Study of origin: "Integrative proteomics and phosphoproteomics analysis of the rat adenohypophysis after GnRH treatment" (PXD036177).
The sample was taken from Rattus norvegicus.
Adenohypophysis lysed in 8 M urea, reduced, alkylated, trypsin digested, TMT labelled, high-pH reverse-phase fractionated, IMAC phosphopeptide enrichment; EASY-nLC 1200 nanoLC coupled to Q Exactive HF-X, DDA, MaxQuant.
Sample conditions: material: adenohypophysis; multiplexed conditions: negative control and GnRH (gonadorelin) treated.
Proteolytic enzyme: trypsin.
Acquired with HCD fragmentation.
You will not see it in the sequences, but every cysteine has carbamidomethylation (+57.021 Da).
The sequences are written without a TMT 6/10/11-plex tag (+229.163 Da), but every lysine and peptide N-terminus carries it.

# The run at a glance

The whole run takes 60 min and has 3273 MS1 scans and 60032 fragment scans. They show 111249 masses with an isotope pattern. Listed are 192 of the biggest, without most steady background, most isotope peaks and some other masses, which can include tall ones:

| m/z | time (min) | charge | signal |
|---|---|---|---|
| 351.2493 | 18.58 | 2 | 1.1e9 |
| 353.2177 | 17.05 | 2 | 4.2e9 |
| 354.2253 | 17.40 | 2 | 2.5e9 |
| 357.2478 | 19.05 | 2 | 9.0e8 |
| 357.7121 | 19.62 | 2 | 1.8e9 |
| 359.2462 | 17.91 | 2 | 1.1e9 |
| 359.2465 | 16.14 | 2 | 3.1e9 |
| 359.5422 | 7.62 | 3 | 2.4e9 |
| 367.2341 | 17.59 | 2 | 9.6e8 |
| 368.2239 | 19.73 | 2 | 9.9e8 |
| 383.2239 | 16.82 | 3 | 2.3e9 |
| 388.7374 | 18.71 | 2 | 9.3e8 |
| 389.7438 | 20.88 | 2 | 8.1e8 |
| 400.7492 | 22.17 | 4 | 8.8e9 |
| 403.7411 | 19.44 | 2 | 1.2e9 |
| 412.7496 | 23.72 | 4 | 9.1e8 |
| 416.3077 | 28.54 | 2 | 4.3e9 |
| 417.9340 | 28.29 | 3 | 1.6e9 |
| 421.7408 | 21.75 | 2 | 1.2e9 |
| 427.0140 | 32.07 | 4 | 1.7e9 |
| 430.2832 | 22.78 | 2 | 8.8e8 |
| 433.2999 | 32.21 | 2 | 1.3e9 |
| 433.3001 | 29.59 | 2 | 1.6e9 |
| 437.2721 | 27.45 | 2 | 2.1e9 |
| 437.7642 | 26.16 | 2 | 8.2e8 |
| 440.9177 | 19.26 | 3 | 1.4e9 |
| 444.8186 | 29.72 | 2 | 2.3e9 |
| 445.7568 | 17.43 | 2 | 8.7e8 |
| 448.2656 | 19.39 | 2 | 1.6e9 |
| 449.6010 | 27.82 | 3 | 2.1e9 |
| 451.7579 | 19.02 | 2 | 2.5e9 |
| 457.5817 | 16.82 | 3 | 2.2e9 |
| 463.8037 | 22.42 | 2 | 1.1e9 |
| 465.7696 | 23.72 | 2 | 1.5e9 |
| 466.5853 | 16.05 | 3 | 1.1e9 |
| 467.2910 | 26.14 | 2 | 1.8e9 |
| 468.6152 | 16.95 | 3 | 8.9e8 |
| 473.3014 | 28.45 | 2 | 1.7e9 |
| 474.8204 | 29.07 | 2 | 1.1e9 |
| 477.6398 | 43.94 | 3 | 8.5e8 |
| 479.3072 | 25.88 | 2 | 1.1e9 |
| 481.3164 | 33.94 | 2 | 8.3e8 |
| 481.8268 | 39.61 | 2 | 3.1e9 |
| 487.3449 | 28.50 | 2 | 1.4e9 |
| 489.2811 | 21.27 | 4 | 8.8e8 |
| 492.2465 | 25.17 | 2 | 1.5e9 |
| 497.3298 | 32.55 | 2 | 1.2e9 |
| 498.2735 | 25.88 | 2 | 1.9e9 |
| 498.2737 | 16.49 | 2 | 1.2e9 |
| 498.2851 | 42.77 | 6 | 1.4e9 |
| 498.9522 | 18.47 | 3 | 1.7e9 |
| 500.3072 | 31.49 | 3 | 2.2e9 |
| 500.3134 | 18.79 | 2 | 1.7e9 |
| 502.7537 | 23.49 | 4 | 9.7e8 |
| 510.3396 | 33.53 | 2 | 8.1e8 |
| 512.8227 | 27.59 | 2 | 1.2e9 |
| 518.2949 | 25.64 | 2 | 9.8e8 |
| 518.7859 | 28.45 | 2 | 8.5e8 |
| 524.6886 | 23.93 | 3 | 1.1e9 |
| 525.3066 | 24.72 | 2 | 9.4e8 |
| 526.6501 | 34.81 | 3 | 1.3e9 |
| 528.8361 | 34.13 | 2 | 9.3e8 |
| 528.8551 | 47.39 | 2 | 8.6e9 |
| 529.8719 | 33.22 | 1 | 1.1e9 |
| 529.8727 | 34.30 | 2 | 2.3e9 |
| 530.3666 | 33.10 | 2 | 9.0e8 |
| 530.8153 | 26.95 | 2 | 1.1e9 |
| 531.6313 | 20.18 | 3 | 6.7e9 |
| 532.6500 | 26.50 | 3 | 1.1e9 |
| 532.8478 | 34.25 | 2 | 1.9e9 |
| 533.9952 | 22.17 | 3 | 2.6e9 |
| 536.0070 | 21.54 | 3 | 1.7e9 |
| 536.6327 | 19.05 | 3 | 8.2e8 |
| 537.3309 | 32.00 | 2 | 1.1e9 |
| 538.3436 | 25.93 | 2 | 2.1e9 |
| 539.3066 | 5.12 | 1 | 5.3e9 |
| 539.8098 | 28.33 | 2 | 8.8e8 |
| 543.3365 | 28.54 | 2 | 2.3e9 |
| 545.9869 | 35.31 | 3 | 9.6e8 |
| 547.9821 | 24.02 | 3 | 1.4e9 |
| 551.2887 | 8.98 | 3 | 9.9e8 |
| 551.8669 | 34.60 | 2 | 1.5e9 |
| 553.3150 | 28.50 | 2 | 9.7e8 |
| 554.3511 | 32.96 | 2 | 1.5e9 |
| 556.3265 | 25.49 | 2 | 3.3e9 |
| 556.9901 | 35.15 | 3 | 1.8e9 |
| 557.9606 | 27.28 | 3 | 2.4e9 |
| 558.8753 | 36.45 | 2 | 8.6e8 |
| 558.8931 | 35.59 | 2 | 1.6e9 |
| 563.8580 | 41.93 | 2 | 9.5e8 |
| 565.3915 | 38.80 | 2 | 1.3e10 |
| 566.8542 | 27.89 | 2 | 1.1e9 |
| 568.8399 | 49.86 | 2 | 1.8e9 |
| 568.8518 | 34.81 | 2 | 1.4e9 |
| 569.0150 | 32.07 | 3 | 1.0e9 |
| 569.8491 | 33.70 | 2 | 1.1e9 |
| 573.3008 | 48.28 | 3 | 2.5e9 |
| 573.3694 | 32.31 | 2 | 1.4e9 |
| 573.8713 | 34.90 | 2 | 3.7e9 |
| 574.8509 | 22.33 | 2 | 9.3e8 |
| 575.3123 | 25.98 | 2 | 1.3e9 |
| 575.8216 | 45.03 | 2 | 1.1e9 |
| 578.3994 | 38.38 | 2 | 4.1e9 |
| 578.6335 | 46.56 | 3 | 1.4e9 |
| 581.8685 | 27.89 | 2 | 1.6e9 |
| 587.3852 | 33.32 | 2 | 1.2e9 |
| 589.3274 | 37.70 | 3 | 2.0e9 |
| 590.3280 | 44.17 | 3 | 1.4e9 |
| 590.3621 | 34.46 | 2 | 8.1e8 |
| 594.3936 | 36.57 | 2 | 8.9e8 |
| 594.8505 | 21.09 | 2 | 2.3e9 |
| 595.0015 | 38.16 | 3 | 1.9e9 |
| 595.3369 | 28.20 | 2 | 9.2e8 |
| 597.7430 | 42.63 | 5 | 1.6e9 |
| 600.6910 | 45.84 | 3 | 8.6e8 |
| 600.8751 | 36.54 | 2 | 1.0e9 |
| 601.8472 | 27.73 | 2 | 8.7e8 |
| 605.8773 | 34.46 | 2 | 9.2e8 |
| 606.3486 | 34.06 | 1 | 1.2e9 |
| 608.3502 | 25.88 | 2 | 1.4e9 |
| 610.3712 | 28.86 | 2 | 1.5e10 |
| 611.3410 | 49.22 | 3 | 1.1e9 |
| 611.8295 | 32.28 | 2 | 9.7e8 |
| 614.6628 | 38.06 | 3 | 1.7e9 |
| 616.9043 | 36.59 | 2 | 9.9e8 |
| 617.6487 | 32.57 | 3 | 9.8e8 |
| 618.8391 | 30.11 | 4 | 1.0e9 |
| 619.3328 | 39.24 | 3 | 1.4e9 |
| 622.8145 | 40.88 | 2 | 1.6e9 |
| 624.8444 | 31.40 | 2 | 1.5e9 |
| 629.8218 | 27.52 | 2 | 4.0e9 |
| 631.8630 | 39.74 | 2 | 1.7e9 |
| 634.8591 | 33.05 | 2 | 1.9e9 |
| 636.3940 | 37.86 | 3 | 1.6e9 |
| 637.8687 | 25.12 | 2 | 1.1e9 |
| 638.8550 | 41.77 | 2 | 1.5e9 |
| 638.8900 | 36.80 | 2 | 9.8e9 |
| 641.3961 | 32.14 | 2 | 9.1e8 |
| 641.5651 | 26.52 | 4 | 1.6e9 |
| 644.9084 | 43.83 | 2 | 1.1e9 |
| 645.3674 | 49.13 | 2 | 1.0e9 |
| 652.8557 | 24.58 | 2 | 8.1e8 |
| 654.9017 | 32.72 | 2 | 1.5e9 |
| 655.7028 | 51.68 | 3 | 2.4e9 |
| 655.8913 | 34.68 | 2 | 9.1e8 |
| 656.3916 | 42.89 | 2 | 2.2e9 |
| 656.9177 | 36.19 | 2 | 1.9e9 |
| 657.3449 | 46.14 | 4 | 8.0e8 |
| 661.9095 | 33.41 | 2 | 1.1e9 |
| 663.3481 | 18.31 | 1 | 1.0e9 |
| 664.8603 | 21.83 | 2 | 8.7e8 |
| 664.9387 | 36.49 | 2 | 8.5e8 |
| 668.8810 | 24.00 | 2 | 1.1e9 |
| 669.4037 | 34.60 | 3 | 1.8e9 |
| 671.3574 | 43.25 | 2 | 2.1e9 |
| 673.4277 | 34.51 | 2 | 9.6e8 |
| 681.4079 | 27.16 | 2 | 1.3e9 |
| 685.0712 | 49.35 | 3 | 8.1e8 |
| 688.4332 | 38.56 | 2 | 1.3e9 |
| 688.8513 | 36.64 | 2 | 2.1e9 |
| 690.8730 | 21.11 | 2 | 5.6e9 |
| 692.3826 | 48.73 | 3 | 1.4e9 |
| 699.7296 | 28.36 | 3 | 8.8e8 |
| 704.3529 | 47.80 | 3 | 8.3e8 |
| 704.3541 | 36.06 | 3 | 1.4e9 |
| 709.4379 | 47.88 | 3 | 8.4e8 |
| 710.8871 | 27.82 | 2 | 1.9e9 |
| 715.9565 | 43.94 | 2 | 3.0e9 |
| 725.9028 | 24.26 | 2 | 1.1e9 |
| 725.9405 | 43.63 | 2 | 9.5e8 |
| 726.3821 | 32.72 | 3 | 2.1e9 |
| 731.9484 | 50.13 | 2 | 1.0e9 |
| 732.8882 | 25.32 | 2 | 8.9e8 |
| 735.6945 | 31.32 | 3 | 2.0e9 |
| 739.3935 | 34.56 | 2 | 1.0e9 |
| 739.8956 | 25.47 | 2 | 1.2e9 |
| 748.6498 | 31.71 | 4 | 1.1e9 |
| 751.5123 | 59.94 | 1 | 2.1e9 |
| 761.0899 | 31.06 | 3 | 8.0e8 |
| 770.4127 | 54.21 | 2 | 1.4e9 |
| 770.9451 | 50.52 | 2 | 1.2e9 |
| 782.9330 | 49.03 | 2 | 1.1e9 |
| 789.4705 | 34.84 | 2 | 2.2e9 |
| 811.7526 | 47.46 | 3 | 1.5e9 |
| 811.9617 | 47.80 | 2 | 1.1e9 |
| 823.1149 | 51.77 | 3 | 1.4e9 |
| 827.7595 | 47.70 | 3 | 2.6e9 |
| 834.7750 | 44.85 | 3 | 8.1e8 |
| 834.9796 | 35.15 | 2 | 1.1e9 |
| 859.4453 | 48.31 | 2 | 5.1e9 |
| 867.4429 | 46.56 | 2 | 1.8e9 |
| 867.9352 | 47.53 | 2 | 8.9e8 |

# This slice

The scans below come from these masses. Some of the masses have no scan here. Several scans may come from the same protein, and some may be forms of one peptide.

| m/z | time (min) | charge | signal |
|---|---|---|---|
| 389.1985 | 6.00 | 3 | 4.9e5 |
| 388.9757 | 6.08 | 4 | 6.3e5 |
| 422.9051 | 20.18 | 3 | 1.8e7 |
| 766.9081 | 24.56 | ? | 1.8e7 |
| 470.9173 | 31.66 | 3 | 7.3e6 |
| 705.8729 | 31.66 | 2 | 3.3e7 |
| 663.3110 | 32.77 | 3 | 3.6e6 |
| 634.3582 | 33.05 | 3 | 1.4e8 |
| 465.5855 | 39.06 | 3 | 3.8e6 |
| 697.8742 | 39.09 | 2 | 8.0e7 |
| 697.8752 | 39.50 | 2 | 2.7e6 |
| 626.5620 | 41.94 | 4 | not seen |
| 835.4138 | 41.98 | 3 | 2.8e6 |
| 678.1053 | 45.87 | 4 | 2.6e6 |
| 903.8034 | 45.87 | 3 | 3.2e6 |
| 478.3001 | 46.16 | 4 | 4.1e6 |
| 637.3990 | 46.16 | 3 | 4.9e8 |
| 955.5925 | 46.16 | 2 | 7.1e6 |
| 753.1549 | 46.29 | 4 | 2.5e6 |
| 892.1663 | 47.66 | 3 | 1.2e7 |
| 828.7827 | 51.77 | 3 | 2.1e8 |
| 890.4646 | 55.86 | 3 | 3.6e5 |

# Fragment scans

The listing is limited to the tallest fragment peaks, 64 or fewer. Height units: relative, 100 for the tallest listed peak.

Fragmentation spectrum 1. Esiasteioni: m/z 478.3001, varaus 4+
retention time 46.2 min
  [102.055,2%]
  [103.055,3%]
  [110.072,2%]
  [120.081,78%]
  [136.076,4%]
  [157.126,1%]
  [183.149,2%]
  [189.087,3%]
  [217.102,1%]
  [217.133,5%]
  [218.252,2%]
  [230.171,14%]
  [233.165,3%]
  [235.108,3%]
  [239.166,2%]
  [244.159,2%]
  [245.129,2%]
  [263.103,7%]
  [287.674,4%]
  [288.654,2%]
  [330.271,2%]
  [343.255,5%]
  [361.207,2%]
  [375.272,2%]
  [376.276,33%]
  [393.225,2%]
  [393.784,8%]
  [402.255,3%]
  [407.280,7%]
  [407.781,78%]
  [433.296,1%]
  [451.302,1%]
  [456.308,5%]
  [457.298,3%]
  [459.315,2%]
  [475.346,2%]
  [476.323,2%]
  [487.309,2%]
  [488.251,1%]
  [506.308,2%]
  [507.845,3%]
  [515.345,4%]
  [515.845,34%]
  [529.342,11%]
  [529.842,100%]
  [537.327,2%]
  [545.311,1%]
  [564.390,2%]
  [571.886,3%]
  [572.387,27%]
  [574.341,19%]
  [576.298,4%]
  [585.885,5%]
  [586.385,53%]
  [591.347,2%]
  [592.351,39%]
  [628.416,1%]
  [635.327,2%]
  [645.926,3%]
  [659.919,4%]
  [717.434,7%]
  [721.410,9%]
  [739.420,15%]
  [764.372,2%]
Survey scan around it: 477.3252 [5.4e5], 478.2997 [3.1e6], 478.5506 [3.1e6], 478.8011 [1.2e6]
Fragment assignments: 376.276: y1, 239.166: y2^2+, 592.351: y3, 739.420: y4, 343.255: b1, 457.298: b2, 407.781: b3^2+, 456.308: b4^2+, 529.842: b5^2+, 586.385: b6^2+, 659.919: b7^2+, 717.434: b8^2+, 459.315: y2-H2O, 574.341: y3-H2O, 287.674: y3-H2O^2+, 721.410: y4-H2O, 361.207: y4-H2O^2+, 217.133: internal-PF-CO, 235.108: internal-FD-CO, 245.129: internal-PF, 263.103: internal-FD, 120.081: imm F, 230.171: tag ion
Hits:
* LNKPFLFDTK 0.99
Source protein: Calnexin (Canx, P35565)

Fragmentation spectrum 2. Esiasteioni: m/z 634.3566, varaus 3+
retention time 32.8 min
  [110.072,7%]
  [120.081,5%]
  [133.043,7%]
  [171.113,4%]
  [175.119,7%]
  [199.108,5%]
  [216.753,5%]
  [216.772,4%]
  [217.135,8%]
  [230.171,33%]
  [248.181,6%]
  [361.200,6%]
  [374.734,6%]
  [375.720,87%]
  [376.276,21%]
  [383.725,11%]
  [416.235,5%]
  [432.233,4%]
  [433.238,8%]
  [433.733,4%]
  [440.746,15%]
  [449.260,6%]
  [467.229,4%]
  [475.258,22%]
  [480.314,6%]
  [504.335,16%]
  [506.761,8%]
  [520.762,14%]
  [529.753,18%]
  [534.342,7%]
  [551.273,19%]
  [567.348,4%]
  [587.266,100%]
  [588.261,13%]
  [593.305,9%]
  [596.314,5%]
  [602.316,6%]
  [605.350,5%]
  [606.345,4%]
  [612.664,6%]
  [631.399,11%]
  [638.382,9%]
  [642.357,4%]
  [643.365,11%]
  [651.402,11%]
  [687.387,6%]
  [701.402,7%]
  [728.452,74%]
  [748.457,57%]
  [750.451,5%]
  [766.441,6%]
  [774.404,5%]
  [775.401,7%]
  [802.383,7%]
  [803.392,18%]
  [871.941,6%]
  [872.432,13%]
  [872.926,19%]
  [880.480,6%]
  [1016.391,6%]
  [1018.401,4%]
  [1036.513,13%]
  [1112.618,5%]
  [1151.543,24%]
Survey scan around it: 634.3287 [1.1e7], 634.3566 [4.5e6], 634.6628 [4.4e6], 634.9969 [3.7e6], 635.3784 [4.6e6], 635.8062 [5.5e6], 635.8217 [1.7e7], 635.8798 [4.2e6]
Fragment assignments: 376.276: y1, 504.335: y2, 651.402: y3, 748.457: y4, 374.734: y4^2+, 480.314: b2, 567.348: b3, 638.382: b4, 766.441: b5, 383.725: b5^2+, 880.480: b6, 440.746: b6^2+, 520.762: b7^2+, 432.233: b6-NH3^2+, 110.072: imm H, 120.081: imm F, 133.043: imm C(cam), 230.171: tag ion
Hits:
* LHSAQNCLPFQK 0.99
Source protein: Phosphoinositide 3-kinase regulatory subunit 4 (Pik3r4, P0C0R5)

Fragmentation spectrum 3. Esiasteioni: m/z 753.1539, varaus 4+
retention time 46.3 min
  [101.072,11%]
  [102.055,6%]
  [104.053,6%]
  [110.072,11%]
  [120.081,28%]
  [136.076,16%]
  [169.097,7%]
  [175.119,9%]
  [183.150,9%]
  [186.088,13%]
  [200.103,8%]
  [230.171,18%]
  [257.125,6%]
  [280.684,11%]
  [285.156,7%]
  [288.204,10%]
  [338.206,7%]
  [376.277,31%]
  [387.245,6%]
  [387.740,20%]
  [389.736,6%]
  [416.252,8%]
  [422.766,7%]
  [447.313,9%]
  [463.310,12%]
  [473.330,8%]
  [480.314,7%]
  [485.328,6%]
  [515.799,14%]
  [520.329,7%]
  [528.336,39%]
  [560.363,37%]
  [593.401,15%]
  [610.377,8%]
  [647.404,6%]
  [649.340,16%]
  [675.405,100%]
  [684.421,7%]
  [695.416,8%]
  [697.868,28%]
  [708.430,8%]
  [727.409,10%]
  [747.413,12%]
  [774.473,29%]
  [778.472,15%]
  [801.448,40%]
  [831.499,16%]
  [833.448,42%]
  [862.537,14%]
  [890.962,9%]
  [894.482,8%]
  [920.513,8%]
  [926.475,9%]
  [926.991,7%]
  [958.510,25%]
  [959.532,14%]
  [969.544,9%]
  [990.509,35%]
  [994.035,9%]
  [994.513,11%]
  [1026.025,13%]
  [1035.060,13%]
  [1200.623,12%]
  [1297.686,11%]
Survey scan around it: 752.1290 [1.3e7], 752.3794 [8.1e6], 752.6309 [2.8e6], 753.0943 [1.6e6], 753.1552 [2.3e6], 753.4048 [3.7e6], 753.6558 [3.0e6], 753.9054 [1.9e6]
Fragment assignments: 175.119: y1, 288.204: y2, 727.409: y10^2+, 833.448: y12^2+, 890.962: y13^2+, 926.475: y14^2+, 990.509: y16^2+, 1026.025: y17^2+, 528.336: b4, 675.405: b5, 774.473: b6, 831.499: b7, 801.448: y12-CH4SO^2+, 894.482: y14-CH4SO^2+, 958.510: y16-CH4SO^2+, 994.035: y17-CH4SO^2+, 200.103: internal-AGA, 257.125: internal-GQA, 285.156: internal-VGQ, 101.072: imm Q, 102.055: imm E, 104.053: imm M, 120.081: imm F, 230.171: tag ion
Hits:
* GAGLFVGQAGAADPDKFQGM[+15.9949]ISELR 0.99
Source protein: Collagen alpha-1(XVIII) chain (Col18a1, A0A8I6GLR1)
Probable co-eluting peptide: LHLPTAPPPLNEGESLVSR/3 at m/z 752.76, with 480.314: b2, 593.401: b3, 862.537: b6, 1200.623: y11, 1297.686: y12

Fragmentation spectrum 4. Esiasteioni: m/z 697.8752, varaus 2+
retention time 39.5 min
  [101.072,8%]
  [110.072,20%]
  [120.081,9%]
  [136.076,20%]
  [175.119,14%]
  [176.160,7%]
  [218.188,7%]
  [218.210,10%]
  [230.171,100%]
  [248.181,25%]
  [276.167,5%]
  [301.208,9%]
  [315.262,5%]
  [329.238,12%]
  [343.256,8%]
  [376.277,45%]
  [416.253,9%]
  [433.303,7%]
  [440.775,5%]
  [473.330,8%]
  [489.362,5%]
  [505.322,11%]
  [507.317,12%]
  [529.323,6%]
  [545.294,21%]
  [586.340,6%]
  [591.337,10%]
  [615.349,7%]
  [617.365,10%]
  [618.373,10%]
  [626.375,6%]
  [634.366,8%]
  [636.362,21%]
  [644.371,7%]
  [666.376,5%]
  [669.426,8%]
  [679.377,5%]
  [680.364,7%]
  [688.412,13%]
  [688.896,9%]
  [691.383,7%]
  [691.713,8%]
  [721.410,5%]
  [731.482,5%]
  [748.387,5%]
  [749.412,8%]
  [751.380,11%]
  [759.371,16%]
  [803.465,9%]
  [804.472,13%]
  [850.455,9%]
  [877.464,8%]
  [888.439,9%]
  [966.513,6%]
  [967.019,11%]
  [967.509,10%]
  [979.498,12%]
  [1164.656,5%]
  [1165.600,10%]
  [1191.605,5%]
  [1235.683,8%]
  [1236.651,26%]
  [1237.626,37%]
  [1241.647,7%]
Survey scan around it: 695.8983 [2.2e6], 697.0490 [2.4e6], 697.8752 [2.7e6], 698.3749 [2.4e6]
Fragment assignments: 376.277: y1, 507.317: y2, 636.362: y3, 751.380: y4, 850.455: y5, 979.498: y6, 416.253: b1, 545.294: b2, 644.371: b3, 888.439: b5, 230.171: tag ion
Hits:
* WEVDEMK 0.99
Source protein: Calnexin (Canx, P35565)

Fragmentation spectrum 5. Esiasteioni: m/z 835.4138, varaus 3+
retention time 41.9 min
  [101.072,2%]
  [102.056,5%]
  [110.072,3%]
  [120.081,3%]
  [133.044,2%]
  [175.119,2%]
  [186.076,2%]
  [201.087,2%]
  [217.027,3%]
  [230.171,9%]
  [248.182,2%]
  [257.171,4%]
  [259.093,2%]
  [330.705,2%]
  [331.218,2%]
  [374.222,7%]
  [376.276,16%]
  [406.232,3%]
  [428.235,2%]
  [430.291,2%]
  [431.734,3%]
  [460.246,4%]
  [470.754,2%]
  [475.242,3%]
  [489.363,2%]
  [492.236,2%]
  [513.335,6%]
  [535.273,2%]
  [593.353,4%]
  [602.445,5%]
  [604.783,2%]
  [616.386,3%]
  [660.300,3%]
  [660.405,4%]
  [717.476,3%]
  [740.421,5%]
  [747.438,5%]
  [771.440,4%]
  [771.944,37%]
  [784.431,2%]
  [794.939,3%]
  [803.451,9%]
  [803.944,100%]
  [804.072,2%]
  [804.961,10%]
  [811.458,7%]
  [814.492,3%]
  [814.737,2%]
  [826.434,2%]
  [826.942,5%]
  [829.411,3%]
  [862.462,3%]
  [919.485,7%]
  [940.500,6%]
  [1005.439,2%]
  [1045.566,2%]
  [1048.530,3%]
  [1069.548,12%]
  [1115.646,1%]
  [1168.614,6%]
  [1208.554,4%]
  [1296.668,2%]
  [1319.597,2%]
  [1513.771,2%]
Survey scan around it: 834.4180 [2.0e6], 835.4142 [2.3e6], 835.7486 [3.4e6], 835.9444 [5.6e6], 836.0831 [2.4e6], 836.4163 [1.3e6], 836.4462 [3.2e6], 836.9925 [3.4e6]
Fragment assignments: 376.276: y1, 513.335: y2, 257.171: y2^2+, 660.405: y3, 330.705: y3^2+, 747.438: y4, 374.222: y4^2+, 862.462: y5, 431.734: y5^2+, 919.485: y6, 460.246: y6^2+, 1048.530: y7, 1208.554: y8, 604.783: y8^2+, 331.218: b1, 430.291: b2, 593.353: b3, 740.421: b4, 811.458: b5, 940.500: b6, 1069.548: b7, 1168.614: b8, 1296.668: b9, 1319.597: y9-NH3, 660.300: y9-NH3^2+, 829.411: precursor-H2O^3+, 101.072: imm Q, 102.056: imm E, 110.072: imm H, 120.081: imm F, 133.044: imm C(cam), 230.171: tag ion
Hits:
* TVYFAEEVQCEGN[+0.9840]SFHK 0.99
Source protein: Cysteine and glycine-rich protein 1 (Csrp1, P47875)

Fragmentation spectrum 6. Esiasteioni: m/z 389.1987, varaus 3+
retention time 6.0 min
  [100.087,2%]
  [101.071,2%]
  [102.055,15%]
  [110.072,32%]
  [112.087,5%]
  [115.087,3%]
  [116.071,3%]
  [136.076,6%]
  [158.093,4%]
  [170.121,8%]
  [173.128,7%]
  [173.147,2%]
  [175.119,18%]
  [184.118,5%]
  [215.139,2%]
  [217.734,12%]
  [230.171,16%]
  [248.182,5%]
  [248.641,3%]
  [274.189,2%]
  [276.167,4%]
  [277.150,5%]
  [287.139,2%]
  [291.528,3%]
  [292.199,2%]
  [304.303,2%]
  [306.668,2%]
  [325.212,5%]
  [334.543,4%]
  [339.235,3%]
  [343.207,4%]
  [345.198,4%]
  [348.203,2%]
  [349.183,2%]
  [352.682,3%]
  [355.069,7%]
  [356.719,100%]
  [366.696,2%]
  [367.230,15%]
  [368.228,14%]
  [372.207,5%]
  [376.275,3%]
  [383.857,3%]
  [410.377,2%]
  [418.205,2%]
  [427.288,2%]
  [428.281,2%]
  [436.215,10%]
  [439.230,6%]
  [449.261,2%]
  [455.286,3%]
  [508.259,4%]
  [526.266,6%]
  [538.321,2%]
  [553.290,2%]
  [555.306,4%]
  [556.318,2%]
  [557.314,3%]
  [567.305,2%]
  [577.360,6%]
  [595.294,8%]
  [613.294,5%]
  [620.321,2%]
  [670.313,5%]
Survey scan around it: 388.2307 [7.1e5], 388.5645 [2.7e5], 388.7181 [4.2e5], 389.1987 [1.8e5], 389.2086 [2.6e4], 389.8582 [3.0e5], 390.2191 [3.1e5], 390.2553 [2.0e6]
Fragment assignments: 175.119: y1, 276.167: y2, 439.230: y3, 526.266: y4, 613.294: y5, 670.313: y6, 367.230: b1, 184.118: b1^2+, 248.641: b2^2+, 553.290: b3, 277.150: b3^2+, 158.093: y1-NH3, 339.235: a1, 102.055: imm E, 110.072: imm H, 112.087: imm R-NH3, 136.076: imm Y, 230.171: tag ion
Hits:
* HEGSSYTR 0.99
Source protein: Collagen alpha-1(XVIII) chain (Col18a1, A0A8I6GLR1)

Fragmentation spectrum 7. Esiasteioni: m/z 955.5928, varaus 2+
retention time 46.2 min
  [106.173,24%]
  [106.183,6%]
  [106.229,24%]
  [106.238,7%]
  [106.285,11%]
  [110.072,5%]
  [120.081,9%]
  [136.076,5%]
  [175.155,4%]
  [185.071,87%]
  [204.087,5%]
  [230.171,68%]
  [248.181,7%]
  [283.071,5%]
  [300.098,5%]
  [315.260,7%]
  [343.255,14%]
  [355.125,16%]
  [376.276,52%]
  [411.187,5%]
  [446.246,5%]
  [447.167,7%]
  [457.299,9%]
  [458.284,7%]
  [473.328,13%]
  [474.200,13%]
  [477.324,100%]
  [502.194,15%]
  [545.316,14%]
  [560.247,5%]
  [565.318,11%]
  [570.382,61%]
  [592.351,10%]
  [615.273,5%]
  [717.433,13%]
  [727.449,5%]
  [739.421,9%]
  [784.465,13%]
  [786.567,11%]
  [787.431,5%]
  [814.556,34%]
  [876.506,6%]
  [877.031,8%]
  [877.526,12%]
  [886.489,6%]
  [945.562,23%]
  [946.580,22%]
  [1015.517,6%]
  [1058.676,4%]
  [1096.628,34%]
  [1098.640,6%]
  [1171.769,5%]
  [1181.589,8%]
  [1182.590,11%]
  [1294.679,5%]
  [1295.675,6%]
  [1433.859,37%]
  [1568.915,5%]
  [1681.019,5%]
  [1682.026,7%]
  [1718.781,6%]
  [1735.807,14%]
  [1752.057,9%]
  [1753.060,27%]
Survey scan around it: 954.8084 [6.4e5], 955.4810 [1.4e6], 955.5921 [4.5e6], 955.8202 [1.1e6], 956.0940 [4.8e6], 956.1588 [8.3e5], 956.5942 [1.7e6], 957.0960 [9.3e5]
Same neutral mass as scan 1, in a different charge state and at about the same time. Recurring here: that scan's b1, b2, b8^2+, y1, y3 and y4.
Fragment assignments: 376.276: y1, 477.324: y2, 592.351: y3, 739.421: y4, 1096.628: y7, 727.449: y8^2+, 784.465: y9^2+, 343.255: b1, 457.299: b2, 814.556: b3, 1058.676: b5, 1171.769: b6, 1433.859: b8, 717.433: b8^2+, 315.260: a1, 786.567: a3, 946.580: precursor-H2O^2+, 120.081: imm F, 230.171: tag ion
Hits:
* LNKPFLFDTK 0.99
Source protein: Calnexin (Canx, P35565)

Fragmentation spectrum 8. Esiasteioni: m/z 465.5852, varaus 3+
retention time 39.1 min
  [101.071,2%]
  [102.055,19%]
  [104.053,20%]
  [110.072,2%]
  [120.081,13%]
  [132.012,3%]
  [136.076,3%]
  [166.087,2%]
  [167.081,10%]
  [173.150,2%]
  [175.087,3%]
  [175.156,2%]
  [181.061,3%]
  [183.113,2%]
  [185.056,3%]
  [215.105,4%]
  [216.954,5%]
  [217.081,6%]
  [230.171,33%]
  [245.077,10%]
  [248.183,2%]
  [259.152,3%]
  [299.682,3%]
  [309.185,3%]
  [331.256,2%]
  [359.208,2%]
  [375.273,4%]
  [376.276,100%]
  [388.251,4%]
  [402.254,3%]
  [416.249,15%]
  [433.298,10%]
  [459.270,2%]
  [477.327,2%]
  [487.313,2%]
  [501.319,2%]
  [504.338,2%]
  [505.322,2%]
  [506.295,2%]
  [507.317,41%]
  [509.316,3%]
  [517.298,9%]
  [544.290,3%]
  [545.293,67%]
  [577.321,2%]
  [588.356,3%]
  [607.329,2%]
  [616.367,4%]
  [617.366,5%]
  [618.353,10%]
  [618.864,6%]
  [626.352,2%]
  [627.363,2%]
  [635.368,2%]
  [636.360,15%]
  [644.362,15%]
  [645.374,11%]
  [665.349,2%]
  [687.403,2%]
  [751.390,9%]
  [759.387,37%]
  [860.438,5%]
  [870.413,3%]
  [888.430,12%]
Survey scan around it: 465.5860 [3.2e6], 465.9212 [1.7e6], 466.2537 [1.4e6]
Same neutral mass as scan 4, at another charge and at about the same time. Shared peaks include scan 4's b1, b2, b3, b5, y1, y2, y3 and y4.
Fragment assignments: 376.276: y1, 507.317: y2, 636.360: y3, 751.390: y4, 416.249: b1, 545.293: b2, 644.362: b3, 759.387: b4, 888.430: b5, 618.353: y3-H2O, 626.352: b3-H2O, 870.413: b5-H2O, 388.251: a1, 517.298: a2, 616.367: a3, 860.438: a5, 215.105: internal-VD, 217.081: internal-DE-CO, 245.077: internal-DE, 102.055: imm E, 104.053: imm M, 230.171: tag ion
Hits:
* WEVDEMK 0.98
Source protein: Calnexin (Canx, P35565)

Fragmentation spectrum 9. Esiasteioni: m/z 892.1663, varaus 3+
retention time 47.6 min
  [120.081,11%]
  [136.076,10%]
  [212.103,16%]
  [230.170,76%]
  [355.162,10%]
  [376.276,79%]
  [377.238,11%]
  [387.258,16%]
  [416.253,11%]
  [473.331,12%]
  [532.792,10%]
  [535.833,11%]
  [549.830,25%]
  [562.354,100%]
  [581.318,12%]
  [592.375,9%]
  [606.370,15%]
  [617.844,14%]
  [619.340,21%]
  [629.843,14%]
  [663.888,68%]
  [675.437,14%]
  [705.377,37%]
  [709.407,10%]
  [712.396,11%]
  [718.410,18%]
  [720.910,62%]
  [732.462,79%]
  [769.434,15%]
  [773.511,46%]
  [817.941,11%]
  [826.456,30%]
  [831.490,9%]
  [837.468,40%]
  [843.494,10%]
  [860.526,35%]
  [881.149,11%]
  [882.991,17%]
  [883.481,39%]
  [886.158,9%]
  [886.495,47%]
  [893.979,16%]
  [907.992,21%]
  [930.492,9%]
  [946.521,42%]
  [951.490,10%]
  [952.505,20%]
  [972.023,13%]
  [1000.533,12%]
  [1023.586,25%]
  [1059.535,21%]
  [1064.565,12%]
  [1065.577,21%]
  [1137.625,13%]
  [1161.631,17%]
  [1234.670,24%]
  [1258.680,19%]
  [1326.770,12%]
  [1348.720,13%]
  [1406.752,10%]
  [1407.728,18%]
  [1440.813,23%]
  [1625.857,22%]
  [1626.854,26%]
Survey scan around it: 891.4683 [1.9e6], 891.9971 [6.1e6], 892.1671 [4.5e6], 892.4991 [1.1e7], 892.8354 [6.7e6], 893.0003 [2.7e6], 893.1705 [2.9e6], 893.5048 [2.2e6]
Fragment assignments: 376.276: y1, 562.354: y2, 675.437: y3, 732.462: y4, 860.526: y5, 1023.586: y6, 1137.625: y7, 1234.670: y8, 617.844: y8^2+, 1348.720: y9, 951.490: y14^2+, 416.253: b1, 773.511: b2, 387.258: b2^2+, 549.830: b5^2+, 606.370: b6^2+, 1326.770: b7, 663.888: b7^2+, 1440.813: b8, 720.910: b8^2+, 769.434: b9^2+, 826.456: b10^2+, 907.992: b11^2+, 972.023: b12^2+, 1000.533: b13^2+, 843.494: y5-NH3, 893.979: y13-H2O^2+, 712.396: b8-NH3^2+, 817.941: b10-NH3^2+, 886.158: precursor-H2O^3+, 886.495: precursor-NH3^3+, 212.103: internal-NP, 136.076: imm Y, 230.170: tag ion
Hits:
* WKPPMIDNPNYQGIWK 0.99
Source protein: Calnexin (Canx, P35565)

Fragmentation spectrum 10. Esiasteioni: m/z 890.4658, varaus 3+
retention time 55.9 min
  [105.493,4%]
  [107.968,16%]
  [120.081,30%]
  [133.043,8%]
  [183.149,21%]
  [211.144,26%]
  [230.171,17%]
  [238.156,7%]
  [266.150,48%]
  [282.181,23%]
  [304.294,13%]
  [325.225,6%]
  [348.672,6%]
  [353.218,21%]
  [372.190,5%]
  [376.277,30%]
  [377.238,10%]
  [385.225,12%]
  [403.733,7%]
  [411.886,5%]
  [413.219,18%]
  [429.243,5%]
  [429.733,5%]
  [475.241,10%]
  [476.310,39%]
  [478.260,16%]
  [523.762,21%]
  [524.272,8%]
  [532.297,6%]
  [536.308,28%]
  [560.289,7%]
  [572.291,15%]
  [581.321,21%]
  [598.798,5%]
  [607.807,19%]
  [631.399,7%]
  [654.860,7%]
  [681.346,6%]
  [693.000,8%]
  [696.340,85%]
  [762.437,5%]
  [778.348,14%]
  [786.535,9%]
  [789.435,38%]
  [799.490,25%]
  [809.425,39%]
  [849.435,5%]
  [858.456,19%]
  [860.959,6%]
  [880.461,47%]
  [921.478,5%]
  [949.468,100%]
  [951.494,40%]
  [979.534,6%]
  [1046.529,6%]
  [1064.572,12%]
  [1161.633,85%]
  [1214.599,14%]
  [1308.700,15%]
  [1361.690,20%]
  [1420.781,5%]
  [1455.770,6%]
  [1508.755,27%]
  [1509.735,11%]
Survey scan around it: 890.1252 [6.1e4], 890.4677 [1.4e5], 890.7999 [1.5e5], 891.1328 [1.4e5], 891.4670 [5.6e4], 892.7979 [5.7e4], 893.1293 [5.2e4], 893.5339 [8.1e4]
Fragment assignments: 376.277: y1, 536.308: y2, 696.340: y3, 348.672: y3^2+, 809.425: y4, 880.461: y5, 951.494: y6, 1064.572: y7, 1161.633: y8, 581.321: y8^2+, 1308.700: y9, 654.860: y9^2+, 1455.770: y10, 860.959: y13^2+, 377.238: b1, 476.310: b2, 789.435: b5, 949.468: b6, 1046.529: b7, 1214.599: b9, 1361.690: b10, 1508.755: b11, 524.272: y7-NH3^2+, 921.478: a6, 183.149: internal-PL-CO, 211.144: internal-PL, 266.150: internal-PPA, 282.181: internal-PLA, 353.218: internal-PLAA, 413.219: internal-PPAF, 560.289: internal-PPAFF, 120.081: imm F, 133.043: imm C(cam), 230.171: tag ion
Hits:
* FVPTDCPPAFFPLAAICCK 0.99
Source protein: LIM domain kinase 2 (Limk2, P53670)

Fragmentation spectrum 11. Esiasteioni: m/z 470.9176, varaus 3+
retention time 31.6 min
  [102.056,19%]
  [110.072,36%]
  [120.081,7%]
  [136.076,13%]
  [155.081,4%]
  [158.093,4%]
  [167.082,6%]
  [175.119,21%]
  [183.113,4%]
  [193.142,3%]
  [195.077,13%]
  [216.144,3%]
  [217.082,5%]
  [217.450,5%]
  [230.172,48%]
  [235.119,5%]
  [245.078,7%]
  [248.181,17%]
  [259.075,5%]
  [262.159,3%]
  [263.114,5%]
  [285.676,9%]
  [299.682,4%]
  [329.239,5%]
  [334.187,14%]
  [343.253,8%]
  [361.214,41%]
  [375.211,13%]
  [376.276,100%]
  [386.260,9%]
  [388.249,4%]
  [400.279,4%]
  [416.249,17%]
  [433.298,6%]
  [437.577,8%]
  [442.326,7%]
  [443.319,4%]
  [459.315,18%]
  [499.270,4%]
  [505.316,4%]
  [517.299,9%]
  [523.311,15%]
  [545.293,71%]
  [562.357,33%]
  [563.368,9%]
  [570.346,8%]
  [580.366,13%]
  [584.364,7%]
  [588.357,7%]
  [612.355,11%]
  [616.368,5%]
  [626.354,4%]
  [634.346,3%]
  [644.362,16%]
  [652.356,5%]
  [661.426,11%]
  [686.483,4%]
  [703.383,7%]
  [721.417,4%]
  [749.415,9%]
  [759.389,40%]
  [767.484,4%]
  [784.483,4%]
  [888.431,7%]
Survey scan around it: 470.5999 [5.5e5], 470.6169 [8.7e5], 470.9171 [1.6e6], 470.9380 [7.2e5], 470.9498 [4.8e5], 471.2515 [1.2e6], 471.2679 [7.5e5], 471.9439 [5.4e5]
Compared with scan 4, the neutral mass is about 16.00 Da heavier. The peaks in common include that scan's b1, b2, b3, b5 and y1. Moved by the same mass: scan 4's y2 to 523.311, y3 to 652.356.
Fragment assignments: 376.276: y1, 523.311: y2, 262.159: y2^2+, 652.356: y3, 416.249: b1, 545.293: b2, 644.362: b3, 759.389: b4, 888.431: b5, 459.315: y2-CH4SO, 588.357: y3-CH4SO, 634.346: y3-H2O, 703.383: y4-CH4SO, 626.354: b3-H2O, 517.299: a2, 616.368: a3, 102.056: imm E, 230.172: tag ion
Hits:
* WEVDEM[+15.9949]K 0.98
Source protein: Calnexin (Canx, P35565)

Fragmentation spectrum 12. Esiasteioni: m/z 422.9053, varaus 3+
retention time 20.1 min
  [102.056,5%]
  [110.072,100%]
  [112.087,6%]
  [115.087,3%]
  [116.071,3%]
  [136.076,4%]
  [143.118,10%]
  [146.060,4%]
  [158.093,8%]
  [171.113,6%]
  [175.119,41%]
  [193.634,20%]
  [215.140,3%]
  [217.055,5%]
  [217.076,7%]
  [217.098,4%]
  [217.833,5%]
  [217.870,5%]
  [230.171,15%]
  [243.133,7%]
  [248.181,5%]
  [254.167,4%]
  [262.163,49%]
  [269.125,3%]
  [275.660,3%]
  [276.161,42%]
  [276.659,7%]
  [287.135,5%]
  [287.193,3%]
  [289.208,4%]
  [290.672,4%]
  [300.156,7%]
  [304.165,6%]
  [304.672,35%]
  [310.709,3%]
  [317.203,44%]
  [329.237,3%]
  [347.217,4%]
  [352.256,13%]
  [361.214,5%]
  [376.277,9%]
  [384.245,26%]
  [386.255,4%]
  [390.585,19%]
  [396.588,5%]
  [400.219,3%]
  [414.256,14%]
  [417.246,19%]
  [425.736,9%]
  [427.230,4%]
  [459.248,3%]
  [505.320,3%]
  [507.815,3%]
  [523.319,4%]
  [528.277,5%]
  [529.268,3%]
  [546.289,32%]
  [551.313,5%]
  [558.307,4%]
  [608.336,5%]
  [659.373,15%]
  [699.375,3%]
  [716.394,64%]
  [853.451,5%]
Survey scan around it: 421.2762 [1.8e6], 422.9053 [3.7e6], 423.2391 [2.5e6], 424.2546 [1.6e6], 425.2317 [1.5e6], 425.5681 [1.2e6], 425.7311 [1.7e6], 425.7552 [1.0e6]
Fragment assignments: 175.119: y1, 304.165: y2, 417.246: y3, 546.289: y4, 659.373: y5, 716.394: y6, 853.451: y7, 427.230: y7^2+, 317.203: b1, 414.256: b2, 551.313: b3, 276.161: b3^2+, 608.336: b4, 304.672: b4^2+, 361.214: b5^2+, 425.736: b6^2+, 158.093: y1-NH3, 287.135: y2-NH3, 400.219: y3-NH3, 528.277: y4-H2O, 529.268: y4-NH3, 289.208: a1, 523.319: a3, 143.118: internal-GL-CO, 171.113: internal-GL, 215.140: internal-LE-CO, 243.133: internal-LE, 300.156: internal-GLE, 102.056: imm E, 110.072: imm H, 112.087: imm R-NH3, 230.171: tag ion
Hits:
* SPHGLELER 0.99
Source protein: Collagen alpha-1(XVIII) chain (Col18a1, A0A8I6GLR1)

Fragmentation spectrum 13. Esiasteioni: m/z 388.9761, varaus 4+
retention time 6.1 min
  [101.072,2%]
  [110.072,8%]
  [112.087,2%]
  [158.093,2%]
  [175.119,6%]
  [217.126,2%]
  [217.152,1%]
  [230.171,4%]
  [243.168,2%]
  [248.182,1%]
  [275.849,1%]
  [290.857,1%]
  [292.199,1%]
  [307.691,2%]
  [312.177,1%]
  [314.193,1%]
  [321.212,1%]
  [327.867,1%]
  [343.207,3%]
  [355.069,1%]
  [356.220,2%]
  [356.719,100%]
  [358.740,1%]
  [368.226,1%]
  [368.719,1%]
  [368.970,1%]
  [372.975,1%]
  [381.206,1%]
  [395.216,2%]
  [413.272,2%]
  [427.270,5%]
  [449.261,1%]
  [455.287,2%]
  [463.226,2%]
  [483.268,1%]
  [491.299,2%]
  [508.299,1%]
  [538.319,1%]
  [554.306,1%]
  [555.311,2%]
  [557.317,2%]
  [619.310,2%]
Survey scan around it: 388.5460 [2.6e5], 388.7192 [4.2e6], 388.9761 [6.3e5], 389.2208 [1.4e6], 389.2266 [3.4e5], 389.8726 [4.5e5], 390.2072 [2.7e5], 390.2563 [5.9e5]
Fragment assignments: 175.119: y1, 312.177: y2, 358.740: b2^2+, 427.270: b3^2+, 491.299: b4^2+, 327.867: b4^3+, 158.093: y1-NH3, 395.216: y3-CH4SO, 508.299: y4-CH4SO, 372.975: precursor-CH4SO^4+, 101.072: imm Q, 110.072: imm H, 112.087: imm R-NH3, 230.171: tag ion
Hits:
* EKHQIM[+15.9949]HR 0.90
Source protein: Dual specificity mitogen-activated protein kinase kinase 2 (Map2k2, P36506)

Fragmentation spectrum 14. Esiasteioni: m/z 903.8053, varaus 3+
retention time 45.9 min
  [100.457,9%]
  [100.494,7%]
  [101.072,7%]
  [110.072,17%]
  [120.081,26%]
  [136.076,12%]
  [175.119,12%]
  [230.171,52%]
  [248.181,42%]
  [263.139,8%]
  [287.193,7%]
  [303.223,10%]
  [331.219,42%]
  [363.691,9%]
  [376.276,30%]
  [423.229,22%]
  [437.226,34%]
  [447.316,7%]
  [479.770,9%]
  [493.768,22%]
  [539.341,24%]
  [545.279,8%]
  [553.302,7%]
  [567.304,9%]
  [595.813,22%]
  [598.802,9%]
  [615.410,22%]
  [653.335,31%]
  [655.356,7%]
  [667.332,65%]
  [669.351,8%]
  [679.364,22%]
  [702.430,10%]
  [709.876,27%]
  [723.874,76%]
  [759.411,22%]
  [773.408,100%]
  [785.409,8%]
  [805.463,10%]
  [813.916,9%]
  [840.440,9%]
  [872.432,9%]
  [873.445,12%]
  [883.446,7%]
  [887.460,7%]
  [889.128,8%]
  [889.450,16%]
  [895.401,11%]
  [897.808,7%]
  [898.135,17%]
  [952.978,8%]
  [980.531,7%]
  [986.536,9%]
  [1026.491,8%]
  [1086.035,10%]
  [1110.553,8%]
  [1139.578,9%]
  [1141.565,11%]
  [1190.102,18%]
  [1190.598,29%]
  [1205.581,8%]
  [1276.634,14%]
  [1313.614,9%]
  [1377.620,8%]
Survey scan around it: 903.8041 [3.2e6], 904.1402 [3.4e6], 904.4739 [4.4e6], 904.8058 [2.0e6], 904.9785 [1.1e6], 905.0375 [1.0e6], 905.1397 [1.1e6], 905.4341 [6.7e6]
Fragment assignments: 376.276: y1, 539.341: y2, 840.440: y5, 679.364: y7^2+, 785.409: y9^2+, 813.916: y10^2+, 887.460: y11^2+, 952.978: y12^2+, 1141.565: y15^2+, 1190.102: y16^2+, 331.219: b1, 805.463: b5, 1086.035: b15^2+, 303.223: a1, 897.808: precursor-H2O^3+, 898.135: precursor-NH3^3+, 120.081: imm F, 136.076: imm Y, 230.171: tag ion, 1190.598: y16^2+ isotope
Hits:
* TPYTIMFGPDKCGEDYK 0.99
Source protein: Calnexin (Canx, P35565)

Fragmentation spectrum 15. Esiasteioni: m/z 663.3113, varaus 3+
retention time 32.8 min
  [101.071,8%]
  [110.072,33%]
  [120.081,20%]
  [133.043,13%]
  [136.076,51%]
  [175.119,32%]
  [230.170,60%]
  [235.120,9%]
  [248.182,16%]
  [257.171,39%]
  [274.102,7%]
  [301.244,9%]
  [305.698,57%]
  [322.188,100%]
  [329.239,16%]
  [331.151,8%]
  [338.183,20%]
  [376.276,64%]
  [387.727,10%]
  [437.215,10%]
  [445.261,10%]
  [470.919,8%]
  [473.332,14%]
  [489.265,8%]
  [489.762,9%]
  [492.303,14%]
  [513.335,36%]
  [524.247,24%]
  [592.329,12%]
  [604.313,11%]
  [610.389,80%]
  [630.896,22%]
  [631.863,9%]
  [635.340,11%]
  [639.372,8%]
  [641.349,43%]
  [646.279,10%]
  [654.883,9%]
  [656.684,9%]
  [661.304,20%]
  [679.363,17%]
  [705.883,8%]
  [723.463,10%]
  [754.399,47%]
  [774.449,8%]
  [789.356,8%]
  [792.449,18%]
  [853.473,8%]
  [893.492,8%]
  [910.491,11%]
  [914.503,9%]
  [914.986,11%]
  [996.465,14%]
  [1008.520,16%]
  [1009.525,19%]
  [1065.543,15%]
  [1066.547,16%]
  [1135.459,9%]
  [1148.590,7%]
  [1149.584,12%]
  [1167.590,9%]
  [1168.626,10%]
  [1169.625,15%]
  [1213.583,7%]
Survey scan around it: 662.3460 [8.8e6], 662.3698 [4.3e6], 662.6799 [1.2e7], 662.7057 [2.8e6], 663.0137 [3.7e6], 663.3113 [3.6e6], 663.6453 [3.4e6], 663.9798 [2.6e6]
Fragment assignments: 175.119: y1, 338.183: y2, 524.247: y4, 661.304: y5, 1135.459: y9, 492.303: b2, 639.372: b3, 754.399: b4, 853.473: b5, 910.491: b6, 101.071: imm Q, 110.072: imm H, 120.081: imm F, 133.043: imm C(cam), 136.076: imm Y, 230.170: tag ion
Hits:
* YVFDVGCEQHGEYR 0.98
Source protein: Radial spoke head 1 homolog (Rsph1, A0A9K3Y812)

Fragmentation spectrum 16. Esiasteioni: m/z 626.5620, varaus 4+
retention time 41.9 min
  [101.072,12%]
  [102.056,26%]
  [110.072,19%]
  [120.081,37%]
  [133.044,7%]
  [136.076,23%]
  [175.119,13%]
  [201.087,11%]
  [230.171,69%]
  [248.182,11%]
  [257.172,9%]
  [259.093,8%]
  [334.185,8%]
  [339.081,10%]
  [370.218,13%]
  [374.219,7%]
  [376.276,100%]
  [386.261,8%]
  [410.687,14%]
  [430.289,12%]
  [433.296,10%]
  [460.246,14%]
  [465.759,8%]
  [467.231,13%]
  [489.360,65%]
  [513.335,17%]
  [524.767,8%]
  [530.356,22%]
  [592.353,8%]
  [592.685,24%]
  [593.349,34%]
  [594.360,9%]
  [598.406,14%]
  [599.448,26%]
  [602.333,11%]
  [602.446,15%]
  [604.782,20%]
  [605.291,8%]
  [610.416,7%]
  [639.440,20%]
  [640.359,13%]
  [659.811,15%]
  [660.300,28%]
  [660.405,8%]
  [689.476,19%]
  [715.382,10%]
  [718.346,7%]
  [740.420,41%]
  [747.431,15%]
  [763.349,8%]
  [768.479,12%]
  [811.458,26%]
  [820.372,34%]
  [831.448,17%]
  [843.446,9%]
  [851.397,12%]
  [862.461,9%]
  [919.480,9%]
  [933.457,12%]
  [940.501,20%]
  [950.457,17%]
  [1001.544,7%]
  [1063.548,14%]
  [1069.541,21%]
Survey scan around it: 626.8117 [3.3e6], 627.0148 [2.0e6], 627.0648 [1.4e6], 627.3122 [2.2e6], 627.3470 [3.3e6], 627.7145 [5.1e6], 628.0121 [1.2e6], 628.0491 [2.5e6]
Relative to scan 5, the neutral mass is about 1.00 Da lighter. Shared peaks include that scan's b6, b7, y1, y2, y2^2+, y3, y4 and y4^2+.
Fragment assignments: 376.276: y1, 513.335: y2, 257.172: y2^2+, 660.405: y3, 747.431: y4, 374.219: y4^2+, 430.289: b2, 593.349: b3, 740.420: b4, 811.458: b5, 940.501: b6, 1069.541: b7, 659.811: y9-NH3^2+, 101.072: imm Q, 102.056: imm E, 110.072: imm H, 120.081: imm F, 133.044: imm C(cam), 136.076: imm Y, 230.171: tag ion
Hits:
* TVYFAEEVQCEGNSFHK 0.90
Source protein: Cysteine and glycine-rich protein 1 (Csrp1, P47875)
Probable co-eluting peptide: M[+15.9949]EEQGLADASLLK/3 at m/z 627.02, with 489.360: y2, 602.446: y3, 689.476: y4, 763.349: b4, 820.372: b5, 933.457: b6

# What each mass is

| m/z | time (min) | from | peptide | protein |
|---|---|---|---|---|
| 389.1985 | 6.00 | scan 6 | HEGSSYTR | Col18a1 |
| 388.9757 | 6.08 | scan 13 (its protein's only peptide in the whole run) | EKHQIM[+15.9949]HR | Map2k2 (rests on one peptide) |
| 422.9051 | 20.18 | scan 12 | SPHGLELER | Col18a1 |
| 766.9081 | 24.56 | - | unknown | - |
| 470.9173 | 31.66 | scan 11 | WEVDEM[+15.9949]K | Canx |
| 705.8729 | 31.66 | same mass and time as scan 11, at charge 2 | WEVDEM[+15.9949]K | Canx |
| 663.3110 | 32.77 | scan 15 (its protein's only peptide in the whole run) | YVFDVGCEQHGEYR | Rsph1 (rests on one peptide) |
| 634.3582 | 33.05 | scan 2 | LHSAQNCLPFQK | Pik3r4 |
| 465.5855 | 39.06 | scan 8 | WEVDEMK | Canx |
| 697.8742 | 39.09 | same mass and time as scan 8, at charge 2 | WEVDEMK | Canx |
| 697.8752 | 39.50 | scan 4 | WEVDEMK | Canx |
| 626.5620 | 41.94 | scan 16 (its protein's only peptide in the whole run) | TVYFAEEVQCEGNSFHK | Csrp1 (rests on one peptide) |
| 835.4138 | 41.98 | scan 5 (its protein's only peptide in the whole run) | TVYFAEEVQCEGN[+0.9840]SFHK | Csrp1 (rests on one peptide) |
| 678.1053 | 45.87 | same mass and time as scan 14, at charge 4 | TPYTIMFGPDKCGEDYK | Canx |
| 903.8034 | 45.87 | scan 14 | TPYTIMFGPDKCGEDYK | Canx |
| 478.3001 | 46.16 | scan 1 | LNKPFLFDTK | Canx |
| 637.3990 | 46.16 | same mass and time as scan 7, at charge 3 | LNKPFLFDTK | Canx |
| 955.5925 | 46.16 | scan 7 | LNKPFLFDTK | Canx |
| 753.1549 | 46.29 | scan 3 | GAGLFVGQAGAADPDKFQGM[+15.9949]ISELR | Col18a1 |
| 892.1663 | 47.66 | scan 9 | WKPPMIDNPNYQGIWK | Canx |
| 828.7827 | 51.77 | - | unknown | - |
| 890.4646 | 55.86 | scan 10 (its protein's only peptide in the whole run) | FVPTDCPPAFFPLAAICCK | Limk2 (rests on one peptide) |

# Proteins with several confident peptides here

- Scans 1, 4, 7, 8, 9, 11 and 14: 4 peptides of Calnexin (Canx, P35565). These scans cover residues 105-111, 136-145, 184-200 and 384-399 of its 591 residues.
- Scans 3, 6 and 12: 3 peptides of Collagen alpha-1(XVIII) chain (Col18a1, A0A8I6GLR1). These scans cover residues 648-681 and 1535-1542 of its 1785 residues.